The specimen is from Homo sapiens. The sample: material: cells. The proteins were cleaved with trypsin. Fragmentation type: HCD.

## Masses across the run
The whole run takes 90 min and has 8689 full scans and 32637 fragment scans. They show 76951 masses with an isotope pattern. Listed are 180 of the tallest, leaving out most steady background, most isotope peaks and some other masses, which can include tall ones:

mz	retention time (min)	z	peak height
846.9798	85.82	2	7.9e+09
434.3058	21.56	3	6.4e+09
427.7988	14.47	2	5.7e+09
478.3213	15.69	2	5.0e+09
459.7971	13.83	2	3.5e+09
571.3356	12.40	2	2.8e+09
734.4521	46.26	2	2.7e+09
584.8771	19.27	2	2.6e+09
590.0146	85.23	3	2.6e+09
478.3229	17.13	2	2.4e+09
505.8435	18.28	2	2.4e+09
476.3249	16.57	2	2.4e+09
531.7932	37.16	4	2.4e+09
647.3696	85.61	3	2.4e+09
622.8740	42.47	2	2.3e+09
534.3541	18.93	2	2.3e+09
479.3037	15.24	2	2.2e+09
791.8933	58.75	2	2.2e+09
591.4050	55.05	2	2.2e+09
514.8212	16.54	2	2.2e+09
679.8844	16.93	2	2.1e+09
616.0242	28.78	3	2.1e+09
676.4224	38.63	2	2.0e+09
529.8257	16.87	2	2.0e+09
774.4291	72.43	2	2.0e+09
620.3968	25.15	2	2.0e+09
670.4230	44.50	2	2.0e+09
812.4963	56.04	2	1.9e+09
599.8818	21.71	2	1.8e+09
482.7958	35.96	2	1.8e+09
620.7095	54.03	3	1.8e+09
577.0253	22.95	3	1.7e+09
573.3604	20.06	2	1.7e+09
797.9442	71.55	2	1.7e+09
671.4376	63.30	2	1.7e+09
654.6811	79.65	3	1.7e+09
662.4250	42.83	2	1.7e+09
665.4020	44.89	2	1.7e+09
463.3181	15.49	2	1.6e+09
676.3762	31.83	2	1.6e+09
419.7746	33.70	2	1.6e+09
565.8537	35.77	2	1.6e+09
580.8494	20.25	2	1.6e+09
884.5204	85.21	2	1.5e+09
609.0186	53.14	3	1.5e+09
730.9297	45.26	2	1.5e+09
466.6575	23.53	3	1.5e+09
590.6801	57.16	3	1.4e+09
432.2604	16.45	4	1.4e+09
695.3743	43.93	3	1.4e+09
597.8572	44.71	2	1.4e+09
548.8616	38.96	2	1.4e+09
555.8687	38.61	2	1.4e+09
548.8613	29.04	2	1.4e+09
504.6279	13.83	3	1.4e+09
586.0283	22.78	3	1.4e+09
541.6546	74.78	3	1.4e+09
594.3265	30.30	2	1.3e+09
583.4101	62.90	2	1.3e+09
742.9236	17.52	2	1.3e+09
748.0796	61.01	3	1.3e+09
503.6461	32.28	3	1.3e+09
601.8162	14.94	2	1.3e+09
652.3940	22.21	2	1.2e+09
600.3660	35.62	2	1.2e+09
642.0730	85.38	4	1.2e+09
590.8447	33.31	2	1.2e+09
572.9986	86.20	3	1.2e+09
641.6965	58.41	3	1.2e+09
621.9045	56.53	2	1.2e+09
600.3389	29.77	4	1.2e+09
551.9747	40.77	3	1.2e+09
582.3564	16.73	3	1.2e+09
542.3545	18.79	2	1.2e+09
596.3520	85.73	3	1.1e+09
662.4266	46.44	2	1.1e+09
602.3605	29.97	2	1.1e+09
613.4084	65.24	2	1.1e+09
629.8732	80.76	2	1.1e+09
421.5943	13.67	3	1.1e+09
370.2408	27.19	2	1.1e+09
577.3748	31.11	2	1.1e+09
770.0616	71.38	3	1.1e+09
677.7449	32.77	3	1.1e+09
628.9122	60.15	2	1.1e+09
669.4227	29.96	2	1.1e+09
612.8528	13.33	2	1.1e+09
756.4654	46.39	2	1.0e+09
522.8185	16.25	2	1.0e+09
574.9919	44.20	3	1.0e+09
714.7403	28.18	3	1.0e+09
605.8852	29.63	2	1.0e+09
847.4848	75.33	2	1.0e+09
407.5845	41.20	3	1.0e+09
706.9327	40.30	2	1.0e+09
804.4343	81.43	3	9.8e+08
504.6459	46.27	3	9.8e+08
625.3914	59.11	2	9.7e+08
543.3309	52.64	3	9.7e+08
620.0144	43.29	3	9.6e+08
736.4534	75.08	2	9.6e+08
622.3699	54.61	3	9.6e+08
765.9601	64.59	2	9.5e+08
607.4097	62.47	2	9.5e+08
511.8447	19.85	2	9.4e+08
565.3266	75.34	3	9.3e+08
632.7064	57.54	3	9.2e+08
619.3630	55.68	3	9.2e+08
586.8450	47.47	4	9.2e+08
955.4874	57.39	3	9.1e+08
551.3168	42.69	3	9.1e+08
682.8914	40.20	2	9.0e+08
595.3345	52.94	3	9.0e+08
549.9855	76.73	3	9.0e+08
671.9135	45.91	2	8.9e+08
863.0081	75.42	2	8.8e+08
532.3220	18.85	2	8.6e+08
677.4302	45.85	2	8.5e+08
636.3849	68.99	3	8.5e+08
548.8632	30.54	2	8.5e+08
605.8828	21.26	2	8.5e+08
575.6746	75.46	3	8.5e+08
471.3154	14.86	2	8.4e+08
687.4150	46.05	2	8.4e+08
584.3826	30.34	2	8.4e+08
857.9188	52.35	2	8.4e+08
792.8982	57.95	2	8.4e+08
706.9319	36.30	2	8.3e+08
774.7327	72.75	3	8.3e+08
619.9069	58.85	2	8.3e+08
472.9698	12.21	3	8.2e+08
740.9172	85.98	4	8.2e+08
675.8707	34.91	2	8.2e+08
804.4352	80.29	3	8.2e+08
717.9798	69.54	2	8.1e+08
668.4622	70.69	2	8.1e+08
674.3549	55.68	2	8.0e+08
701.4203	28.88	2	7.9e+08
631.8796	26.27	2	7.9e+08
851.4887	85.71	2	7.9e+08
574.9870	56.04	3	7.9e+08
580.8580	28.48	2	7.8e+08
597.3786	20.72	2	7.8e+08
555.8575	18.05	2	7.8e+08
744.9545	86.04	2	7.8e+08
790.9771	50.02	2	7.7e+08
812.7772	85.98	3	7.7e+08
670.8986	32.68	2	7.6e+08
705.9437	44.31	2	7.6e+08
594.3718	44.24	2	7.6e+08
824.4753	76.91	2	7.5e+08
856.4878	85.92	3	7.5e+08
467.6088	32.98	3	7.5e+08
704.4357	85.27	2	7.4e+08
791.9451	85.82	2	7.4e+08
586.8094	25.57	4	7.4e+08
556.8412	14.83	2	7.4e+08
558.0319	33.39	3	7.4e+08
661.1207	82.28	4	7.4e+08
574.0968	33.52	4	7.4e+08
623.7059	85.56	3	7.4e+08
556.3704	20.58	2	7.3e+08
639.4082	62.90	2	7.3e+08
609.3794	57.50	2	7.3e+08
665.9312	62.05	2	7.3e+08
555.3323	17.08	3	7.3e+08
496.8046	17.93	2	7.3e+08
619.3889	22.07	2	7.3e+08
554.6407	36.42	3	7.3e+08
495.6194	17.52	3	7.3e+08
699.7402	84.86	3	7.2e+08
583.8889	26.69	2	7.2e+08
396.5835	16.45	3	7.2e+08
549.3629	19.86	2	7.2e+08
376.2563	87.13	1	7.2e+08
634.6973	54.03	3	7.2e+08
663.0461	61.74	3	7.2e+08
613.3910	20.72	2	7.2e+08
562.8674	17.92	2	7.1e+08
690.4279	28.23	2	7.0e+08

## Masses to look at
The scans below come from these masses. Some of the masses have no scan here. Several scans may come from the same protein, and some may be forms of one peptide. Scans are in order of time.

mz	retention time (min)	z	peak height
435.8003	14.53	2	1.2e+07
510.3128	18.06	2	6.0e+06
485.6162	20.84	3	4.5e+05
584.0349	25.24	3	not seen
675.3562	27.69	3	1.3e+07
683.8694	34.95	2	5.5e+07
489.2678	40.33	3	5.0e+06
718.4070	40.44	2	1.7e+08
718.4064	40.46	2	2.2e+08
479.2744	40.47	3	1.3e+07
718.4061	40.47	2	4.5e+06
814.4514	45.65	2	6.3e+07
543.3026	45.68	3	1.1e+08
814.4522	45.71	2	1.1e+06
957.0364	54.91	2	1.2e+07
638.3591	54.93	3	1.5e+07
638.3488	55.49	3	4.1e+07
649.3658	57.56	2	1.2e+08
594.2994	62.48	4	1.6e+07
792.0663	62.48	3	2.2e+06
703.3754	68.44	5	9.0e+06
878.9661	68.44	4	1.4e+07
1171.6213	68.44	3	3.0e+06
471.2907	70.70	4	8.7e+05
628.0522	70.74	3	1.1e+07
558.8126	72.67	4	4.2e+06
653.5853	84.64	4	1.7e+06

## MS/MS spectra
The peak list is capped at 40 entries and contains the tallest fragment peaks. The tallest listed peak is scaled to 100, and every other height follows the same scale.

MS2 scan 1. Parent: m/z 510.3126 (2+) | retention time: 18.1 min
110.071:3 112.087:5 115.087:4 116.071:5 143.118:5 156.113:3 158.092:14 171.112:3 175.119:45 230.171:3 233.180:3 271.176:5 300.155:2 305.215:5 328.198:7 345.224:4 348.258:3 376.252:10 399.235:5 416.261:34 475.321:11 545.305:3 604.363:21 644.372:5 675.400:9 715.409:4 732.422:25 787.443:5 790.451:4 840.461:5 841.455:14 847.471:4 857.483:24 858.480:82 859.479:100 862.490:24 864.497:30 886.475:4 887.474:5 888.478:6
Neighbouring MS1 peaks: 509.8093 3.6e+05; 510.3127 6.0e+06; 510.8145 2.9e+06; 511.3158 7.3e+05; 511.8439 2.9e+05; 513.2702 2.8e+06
Putative peptide: [+304.2071]-AVEAGLR [99%]
From: Iron-responsive element-binding protein 2 (IREB2, P48200)
Fragment assignments:
mz,ion
112.087,R-NH3 immonium
158.092,y1-NH3
175.119,y1
271.176,y2-NH3
300.155,internal VEA
305.215,tag ion
328.198,y3-NH3
345.224,y3
348.258,a1
376.252,b1
399.235,y4-NH3
416.261,y4
475.321,b2
545.305,y5
604.363,b3
644.372,y6
675.400,b4
732.422,b5

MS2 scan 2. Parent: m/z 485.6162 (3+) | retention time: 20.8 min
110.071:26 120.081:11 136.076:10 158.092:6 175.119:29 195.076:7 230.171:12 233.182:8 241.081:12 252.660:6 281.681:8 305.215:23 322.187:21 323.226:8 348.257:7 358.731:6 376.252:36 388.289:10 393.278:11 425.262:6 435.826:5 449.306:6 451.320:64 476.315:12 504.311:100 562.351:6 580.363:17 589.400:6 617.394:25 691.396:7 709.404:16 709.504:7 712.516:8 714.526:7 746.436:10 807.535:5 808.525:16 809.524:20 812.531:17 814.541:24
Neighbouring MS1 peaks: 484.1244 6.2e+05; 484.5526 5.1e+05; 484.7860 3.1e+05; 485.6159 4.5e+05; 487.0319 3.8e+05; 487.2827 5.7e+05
Putative peptide: [+304.2071]-AQIEEEK[+304.2071] [50%] or [+304.2071]-AQLEEEK[+304.2071] [45%]
The sequence fits with Ile and with Leu.
From: N-alpha-acetyltransferase 15, NatA auxiliary subunit (NAA15, Q9BXJ9) (or a close relative)
Fragment assignments for the leading candidate:
mz,ion
281.681,y2-H2O^2
305.215,tag ion
348.257,a1
376.252,b1
451.320,y1
476.315,a2
504.311,b2
562.351,y2-H2O
580.363,y2
589.400,a3
617.394,b3
691.396,y3-H2O
709.404,y3
746.436,b4

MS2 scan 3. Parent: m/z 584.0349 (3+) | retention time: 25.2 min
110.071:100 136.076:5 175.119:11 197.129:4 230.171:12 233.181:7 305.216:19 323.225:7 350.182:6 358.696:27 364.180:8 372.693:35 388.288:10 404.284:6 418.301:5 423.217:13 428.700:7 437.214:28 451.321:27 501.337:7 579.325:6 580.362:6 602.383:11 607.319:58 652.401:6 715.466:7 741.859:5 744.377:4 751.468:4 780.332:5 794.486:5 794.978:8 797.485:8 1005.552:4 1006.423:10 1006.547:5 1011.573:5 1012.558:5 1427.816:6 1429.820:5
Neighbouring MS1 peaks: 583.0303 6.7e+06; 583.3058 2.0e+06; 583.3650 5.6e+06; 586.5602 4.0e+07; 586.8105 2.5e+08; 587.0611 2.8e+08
Putative peptide: no confident match

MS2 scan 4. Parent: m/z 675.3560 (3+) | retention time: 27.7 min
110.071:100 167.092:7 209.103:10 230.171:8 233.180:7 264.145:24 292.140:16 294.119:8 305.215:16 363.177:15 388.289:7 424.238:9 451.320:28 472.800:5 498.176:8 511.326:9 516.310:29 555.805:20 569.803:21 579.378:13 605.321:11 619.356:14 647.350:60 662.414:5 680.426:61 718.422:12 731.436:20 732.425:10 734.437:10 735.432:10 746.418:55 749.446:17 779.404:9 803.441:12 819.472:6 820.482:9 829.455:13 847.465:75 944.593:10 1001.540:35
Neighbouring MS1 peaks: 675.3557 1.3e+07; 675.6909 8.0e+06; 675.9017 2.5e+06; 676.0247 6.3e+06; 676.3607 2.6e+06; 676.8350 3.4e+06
Putative peptide: no confident match

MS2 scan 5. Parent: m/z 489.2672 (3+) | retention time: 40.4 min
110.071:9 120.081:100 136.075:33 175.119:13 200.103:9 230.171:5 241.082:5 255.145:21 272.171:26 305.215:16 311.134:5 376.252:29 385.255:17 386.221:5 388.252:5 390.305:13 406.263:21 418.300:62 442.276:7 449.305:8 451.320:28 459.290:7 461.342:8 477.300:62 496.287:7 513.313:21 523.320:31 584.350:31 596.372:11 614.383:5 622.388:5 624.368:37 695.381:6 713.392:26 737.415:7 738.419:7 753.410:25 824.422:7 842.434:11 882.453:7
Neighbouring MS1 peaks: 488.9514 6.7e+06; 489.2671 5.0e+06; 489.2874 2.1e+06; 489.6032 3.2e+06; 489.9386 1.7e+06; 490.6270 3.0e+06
Putative peptide: [+304.2071]-TAFEEAQLPR [90%]
From: Coiled-coil domain-containing protein 124 (CCDC124, Q96CT7)
Fragment assignments:
mz,ion
120.081,F immonium
175.119,y1
200.103,internal AQ
255.145,y2-NH3
272.171,y2
305.215,tag ion
385.255,y3
406.263,b1
449.305,a2
459.290,b2-H2O
477.300,b2
496.287,y4-NH3
513.313,y4
584.350,y5
596.372,a3
624.368,b3
695.381,y6-H2O
713.392,y6
753.410,b4
824.422,y7-H2O
842.434,y7
882.453,b5

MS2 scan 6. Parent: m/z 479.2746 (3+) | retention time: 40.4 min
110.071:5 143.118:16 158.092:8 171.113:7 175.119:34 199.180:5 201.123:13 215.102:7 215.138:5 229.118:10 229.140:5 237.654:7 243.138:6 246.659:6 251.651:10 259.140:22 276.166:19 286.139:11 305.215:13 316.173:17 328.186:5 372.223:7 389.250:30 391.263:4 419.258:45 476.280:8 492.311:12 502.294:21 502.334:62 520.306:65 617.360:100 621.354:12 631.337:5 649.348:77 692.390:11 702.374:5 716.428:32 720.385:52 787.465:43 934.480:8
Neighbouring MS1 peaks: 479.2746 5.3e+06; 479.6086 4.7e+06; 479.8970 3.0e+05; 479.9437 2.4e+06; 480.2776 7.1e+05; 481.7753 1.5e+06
Putative peptide: [+304.2071]-NTEAVDLITR [99%]
From: Large ribosomal subunit protein bL27m (MRPL27, Q9P0M9)
Fragment assignments:
mz,ion
143.118,internal AV-CO
158.092,y1-NH3
171.113,internal AV
175.119,y1
201.123,internal DL-CO
215.102,internal VD
215.138,internal IT
229.118,internal DL
259.140,y2-NH3
276.166,y2
286.139,internal AVD
305.215,tag ion
328.186,internal VDL
372.223,y3-NH3
389.250,y3
391.263,a1
419.258,b1
492.311,a2
502.294,b2-H2O
502.334,y4
520.306,b2
617.360,y5
621.354,a3
631.337,b3-H2O
649.348,b3
692.390,a4
702.374,b4-H2O
716.428,y6
720.385,b4
787.465,y7
934.480,b6

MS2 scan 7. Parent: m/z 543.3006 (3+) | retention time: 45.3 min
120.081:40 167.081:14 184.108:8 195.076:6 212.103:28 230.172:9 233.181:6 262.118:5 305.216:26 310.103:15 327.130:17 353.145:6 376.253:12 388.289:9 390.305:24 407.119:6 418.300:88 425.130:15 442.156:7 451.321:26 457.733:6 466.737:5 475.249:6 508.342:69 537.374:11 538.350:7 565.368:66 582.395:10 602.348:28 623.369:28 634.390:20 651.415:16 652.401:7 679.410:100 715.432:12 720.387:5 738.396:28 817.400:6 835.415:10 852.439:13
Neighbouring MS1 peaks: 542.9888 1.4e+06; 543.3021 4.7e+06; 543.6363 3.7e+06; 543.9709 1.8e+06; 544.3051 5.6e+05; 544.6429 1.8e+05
Putative peptide: [+304.2071]-LFNPNDDGK[+304.2071] [99%]
From: N-alpha-acetyltransferase 15, NatA auxiliary subunit (NAA15, Q9BXJ9)
Fragment assignments:
mz,ion
120.081,F immonium
184.108,internal NP-CO
212.103,internal NP
262.118,internal FN
305.216,tag ion
327.130,internal PND
390.305,a1
418.300,b1
442.156,internal PNDD
451.321,y1
466.737,y6-NH3^2
475.249,y6^2
508.342,y2
537.374,a2
565.368,b2
623.369,y3
651.415,a3
679.410,b3
720.387,y4-H2O
738.396,y4
835.415,y5-NH3
852.439,y5

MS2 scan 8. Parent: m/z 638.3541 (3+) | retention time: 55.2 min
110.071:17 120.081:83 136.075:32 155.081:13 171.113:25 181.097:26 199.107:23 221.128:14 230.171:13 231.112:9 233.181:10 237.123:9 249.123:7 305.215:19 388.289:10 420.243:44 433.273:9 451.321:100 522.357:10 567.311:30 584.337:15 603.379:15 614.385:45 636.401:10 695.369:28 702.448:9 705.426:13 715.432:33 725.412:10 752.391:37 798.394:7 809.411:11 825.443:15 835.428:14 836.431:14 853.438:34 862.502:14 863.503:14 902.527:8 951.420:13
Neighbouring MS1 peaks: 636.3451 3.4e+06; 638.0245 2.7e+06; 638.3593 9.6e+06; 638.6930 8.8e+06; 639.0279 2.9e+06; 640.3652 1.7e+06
Putative peptide: [+304.2071]-DFQGTPTFTYK[+304.2071] [90%]
From: Syntaxin-binding protein 2 (STXBP2, Q15833)
Fragment assignments:
mz,ion
120.081,F immonium
136.075,Y immonium
171.113,internal TP-CO
181.097,internal TP-H2O
199.107,internal TP
221.128,internal TF-CO
231.112,internal TF-H2O
249.123,internal TF
305.215,tag ion
420.243,b1
451.321,y1
567.311,b2
614.385,y2
695.369,b3
715.432,y3
752.391,b4
825.443,a5
835.428,b5-H2O
836.431,b5-H2O 13C
853.438,b5
862.502,y4
863.503,y4 13C
Probable co-eluting peptide: [+304.2071]-VAQVAEITYGQK[+304.2071] (3+, m/z 639.04): b3 603.379, y3 636.401, b4 702.448, b6 902.527

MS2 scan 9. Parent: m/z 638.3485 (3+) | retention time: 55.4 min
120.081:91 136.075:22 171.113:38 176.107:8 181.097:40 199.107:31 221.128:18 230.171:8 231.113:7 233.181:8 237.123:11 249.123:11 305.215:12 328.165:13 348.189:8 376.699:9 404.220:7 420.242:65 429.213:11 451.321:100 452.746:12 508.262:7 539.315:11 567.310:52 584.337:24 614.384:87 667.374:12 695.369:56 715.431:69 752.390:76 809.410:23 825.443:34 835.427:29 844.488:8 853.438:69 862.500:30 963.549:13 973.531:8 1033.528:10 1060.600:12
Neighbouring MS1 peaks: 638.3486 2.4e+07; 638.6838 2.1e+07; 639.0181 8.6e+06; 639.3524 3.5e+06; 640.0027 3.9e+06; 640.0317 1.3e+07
The same precursor as scan 8 and at about the same time. Shared peaks include scan 8's b2, b3, b4, b5, y1, y2, y3 and y4.
Putative peptide: [+304.2071]-DFQGTPTFTYK[+304.2071] [99%]
From: Syntaxin-binding protein 2 (STXBP2, Q15833)
Fragment assignments:
mz,ion
120.081,F immonium
136.075,Y immonium
171.113,internal TP-CO
181.097,internal TP-H2O
199.107,internal TP
221.128,internal TF-CO
231.113,internal TF-H2O
249.123,internal TF
305.215,tag ion
420.242,b1
451.321,y1
539.315,a2
567.310,b2
614.384,y2
667.374,a3
695.369,b3
715.431,y3
752.390,b4
825.443,a5
835.427,b5-H2O
844.488,y4-H2O
853.438,b5
862.500,y4
963.549,y5
1033.528,b7-H2O
1060.600,y6

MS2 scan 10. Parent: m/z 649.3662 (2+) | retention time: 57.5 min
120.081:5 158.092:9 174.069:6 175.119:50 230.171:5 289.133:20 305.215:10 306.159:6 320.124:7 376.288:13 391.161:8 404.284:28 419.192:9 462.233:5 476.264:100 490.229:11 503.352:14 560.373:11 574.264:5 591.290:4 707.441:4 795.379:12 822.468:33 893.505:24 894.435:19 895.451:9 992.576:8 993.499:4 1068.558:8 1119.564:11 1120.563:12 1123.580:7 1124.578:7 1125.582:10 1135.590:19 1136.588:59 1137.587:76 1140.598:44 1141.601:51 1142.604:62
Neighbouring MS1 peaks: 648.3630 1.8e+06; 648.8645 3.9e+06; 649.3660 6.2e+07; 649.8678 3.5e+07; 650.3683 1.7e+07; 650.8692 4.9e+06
Putative peptide: [+304.2071]-VVGFDAVMR [99%]
From: Protein transport protein Sec24C (SEC24C, P53992)
Fragment assignments:
mz,ion
120.081,F immonium
158.092,y1-NH3
175.119,y1
289.133,y2-NH3
305.215,tag ion
306.159,y2
320.124,internal GFD
376.288,a1
391.161,internal GFDA
404.284,b1
419.192,internal VGFD
476.264,y4
503.352,b2
560.373,b3
574.264,y5-NH3
591.290,y5
707.441,b4
795.379,y7
822.468,b5
893.505,b6
992.576,b7

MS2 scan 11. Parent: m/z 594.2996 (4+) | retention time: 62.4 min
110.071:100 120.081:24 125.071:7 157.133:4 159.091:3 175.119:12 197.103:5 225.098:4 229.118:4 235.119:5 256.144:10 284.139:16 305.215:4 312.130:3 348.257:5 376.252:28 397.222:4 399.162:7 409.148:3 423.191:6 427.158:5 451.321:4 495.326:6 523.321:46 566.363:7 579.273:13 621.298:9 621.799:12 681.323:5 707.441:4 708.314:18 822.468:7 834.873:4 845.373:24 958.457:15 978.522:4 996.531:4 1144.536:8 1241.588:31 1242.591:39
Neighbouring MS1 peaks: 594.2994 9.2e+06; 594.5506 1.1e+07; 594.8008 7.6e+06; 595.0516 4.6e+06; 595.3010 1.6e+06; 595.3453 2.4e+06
Putative peptide: [+304.2071]-AFAIDSSHPWLHEC[+57.0215]MIR [99%]
From: N-alpha-acetyltransferase 15, NatA auxiliary subunit (NAA15, Q9BXJ9)
Fragment assignments:
mz,ion
110.071,H immonium
120.081,F immonium
159.091,W immonium
175.119,y1
197.103,internal SH-CO
225.098,internal SH
229.118,internal ID
235.119,internal HP
256.144,internal PW-CO
284.139,internal PW
305.215,tag ion
312.130,internal SSH
348.257,a1
376.252,b1
397.222,internal PWL
423.191,y6^2
427.158,internal DSSH
495.326,a2
523.321,b2
566.363,a3
579.273,y4
621.298,y9^2
621.799,y9^2 13C
707.441,b4
708.314,y5
822.468,b5
845.373,y6
958.457,y7
978.522,b7-H2O
996.531,b7
1144.536,y8
1241.588,y9
1242.591,y9 13C

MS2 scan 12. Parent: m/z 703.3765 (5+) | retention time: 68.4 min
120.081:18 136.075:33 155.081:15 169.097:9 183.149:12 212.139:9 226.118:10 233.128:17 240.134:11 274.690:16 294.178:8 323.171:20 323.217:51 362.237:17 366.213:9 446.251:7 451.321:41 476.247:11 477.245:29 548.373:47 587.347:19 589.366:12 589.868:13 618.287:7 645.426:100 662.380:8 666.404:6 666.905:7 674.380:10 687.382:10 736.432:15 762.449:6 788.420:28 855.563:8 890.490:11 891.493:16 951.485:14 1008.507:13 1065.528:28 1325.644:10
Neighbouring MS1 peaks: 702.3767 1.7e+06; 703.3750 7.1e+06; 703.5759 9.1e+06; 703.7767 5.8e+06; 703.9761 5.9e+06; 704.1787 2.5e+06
Putative peptide: [+304.2071]-GPQSNYGGPYPAAPTFGSQPGPPQPLPPK[+304.2071] [99%]
From: Protein transport protein Sec24C (SEC24C, P53992)
Fragment assignments:
mz,ion
120.081,F immonium
136.075,Y immonium
155.081,internal GP
169.097,internal PA
226.118,internal PQ
240.134,internal PAA
274.690,y2^2
323.171,internal PPQ
323.217,y3^2
362.237,b1
451.321,y1
477.245,internal PGPPQ
548.373,y2
587.347,b3
589.366,y8^2
589.868,y8^2 13C
618.287,internal PTFGSQ
645.426,y3
666.404,y10^2
666.905,y10^2 13C
674.380,b4
788.420,b5
855.563,y5
951.485,b6
1008.507,b7
1065.528,b8
1325.644,b10

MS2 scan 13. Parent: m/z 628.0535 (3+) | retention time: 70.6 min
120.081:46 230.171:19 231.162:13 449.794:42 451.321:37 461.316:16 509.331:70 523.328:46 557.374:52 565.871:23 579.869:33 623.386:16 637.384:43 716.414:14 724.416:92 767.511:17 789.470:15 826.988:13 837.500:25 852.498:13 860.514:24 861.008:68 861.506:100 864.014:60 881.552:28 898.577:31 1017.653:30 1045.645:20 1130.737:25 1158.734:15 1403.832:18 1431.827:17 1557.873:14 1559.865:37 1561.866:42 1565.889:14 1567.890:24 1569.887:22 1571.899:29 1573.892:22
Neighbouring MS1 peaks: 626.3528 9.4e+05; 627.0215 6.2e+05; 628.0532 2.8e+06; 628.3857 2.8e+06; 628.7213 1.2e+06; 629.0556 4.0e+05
Putative peptide: [+304.2071]-RLPLNFLSGEK[+304.2071] [99%]
From: N-alpha-acetyltransferase 15, NatA auxiliary subunit (NAA15, Q9BXJ9)
Fragment assignments:
mz,ion
120.081,F immonium
231.162,b1^2
449.794,b5^2
451.321,y1
461.316,b1
523.328,b6^2
557.374,b2-NH3
579.869,b7^2
623.386,b8^2
637.384,y3
716.414,b10^2
724.416,y4
767.511,b4-NH3
837.500,y5
881.552,b5-NH3
898.577,b5
1017.653,a6
1045.645,b6
1130.737,a7
1158.734,b7
1403.832,y10-H2O
1431.827,b10

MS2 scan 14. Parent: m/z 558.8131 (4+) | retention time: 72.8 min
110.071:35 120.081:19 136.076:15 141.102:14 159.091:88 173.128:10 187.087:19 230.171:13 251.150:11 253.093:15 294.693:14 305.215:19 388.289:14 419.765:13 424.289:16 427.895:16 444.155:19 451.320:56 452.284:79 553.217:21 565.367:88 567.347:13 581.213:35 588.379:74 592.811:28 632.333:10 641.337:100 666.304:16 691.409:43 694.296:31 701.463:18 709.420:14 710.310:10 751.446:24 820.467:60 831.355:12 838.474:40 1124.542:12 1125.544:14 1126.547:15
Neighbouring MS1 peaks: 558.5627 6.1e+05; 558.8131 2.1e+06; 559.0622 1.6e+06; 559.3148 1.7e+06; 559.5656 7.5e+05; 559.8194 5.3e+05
Putative peptide: [+304.2071]-FLWSLPAC[+57.0215]DHLHK[+304.2071] [99%]
From: Homeobox protein SIX1 (SIX1, Q15475)
Fragment assignments:
mz,ion
110.071,H immonium
120.081,F immonium
159.091,W immonium
251.150,internal HL
253.093,internal DH
294.693,y2^2
305.215,tag ion
419.765,y4^2
424.289,a1
427.895,y8^3
444.155,internal PAC[+57.0215]D
451.320,y1
452.284,b1
565.367,b2
581.213,internal PAC[+57.0215]DH
588.379,y2
592.811,y7^2
632.333,y8-H2O^2
641.337,y8^2
694.296,internal PAC[+57.0215]DHL
701.463,y3
751.446,b3
820.467,b4-H2O
838.474,b4

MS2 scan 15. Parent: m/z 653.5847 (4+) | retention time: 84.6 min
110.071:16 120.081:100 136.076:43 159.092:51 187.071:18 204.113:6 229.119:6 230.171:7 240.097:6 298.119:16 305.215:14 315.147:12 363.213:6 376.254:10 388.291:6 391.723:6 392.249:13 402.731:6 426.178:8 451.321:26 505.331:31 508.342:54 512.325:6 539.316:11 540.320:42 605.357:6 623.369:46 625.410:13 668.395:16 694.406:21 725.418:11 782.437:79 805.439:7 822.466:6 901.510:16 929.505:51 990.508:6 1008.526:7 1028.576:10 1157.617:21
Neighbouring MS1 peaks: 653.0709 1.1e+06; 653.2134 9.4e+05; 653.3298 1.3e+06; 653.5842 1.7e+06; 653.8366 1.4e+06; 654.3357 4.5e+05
Putative peptide: [+304.2071]-SLYGGFVEWQMGEQADGK[+304.2071] isolated at M+1 [98%]
From: Diphosphomevalonate decarboxylase (MVD, P53602)
Fragment assignments:
mz,ion
120.081,F immonium
136.076,Y immonium
159.092,W immonium
187.071,internal GE
229.119,internal VE
305.215,tag ion
315.147,internal WQ
392.249,b1
402.731,y5-H2O^2
451.321,y1
505.331,b2
508.342,y2
605.357,y3-H2O
623.369,y3
668.395,b3
694.406,y4
725.418,b4
782.437,b5
805.439,y5-NH3
822.466,y5
901.510,a6
929.505,b6
1008.526,y7
1028.576,b7
1157.617,b8

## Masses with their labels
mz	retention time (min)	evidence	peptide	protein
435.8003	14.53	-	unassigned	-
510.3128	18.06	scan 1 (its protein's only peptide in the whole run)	[+304.2071]-AVEAGLR	IREB2 (rests on one peptide)
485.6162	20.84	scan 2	[+304.2071]-AQIEEEK[+304.2071] (I or L uncertain)	NAA15 (or a close relative)
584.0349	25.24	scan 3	unassigned	-
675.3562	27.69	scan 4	unassigned	-
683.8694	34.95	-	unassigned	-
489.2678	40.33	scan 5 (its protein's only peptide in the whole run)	[+304.2071]-TAFEEAQLPR	CCDC124 (rests on one peptide)
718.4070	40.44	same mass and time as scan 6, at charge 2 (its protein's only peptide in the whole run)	[+304.2071]-NTEAVDLITR	MRPL27 (rests on one peptide)
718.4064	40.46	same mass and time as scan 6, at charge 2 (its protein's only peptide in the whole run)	[+304.2071]-NTEAVDLITR	MRPL27 (rests on one peptide)
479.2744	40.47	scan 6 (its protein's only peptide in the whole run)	[+304.2071]-NTEAVDLITR	MRPL27 (rests on one peptide)
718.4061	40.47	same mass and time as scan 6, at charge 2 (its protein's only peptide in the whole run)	[+304.2071]-NTEAVDLITR	MRPL27 (rests on one peptide)
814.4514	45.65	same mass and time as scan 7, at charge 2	[+304.2071]-LFNPNDDGK[+304.2071]	NAA15
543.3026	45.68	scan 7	[+304.2071]-LFNPNDDGK[+304.2071]	NAA15
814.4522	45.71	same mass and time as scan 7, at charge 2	[+304.2071]-LFNPNDDGK[+304.2071]	NAA15
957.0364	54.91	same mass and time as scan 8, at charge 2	[+304.2071]-DFQGTPTFTYK[+304.2071]	STXBP2
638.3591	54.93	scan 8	[+304.2071]-DFQGTPTFTYK[+304.2071]	STXBP2
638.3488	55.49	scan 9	[+304.2071]-DFQGTPTFTYK[+304.2071]	STXBP2
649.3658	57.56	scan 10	[+304.2071]-VVGFDAVMR	SEC24C
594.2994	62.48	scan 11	[+304.2071]-AFAIDSSHPWLHEC[+57.0215]MIR	NAA15
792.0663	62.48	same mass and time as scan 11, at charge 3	[+304.2071]-AFAIDSSHPWLHEC[+57.0215]MIR	NAA15
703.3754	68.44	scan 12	[+304.2071]-GPQSNYGGPYPAAPTFGSQPGPPQPLPPK[+304.2071]	SEC24C
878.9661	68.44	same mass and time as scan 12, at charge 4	[+304.2071]-GPQSNYGGPYPAAPTFGSQPGPPQPLPPK[+304.2071]	SEC24C
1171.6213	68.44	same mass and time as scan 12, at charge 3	[+304.2071]-GPQSNYGGPYPAAPTFGSQPGPPQPLPPK[+304.2071]	SEC24C
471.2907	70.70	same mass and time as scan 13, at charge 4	[+304.2071]-RLPLNFLSGEK[+304.2071]	NAA15
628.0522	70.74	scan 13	[+304.2071]-RLPLNFLSGEK[+304.2071]	NAA15
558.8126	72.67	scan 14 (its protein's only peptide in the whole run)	[+304.2071]-FLWSLPAC[+57.0215]DHLHK[+304.2071]	SIX1 (rests on one peptide)
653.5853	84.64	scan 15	[+304.2071]-SLYGGFVEWQMGEQADGK[+304.2071] isolated at M+1	MVD

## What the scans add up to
- Scans 2, 7, 11 and 13: 4 peptides of N-alpha-acetyltransferase 15, NatA auxiliary subunit (NAA15, Q9BXJ9). These scans cover residues 295-305, 358-366, 606-612 and 698-714 of its 866 residues. 1 of the peptides could also come from a close relative.
- Scans 10 and 12: 2 peptides of Protein transport protein Sec24C (SEC24C, P53992). These scans cover residues 291-319 and 746-754 of its 1094 residues.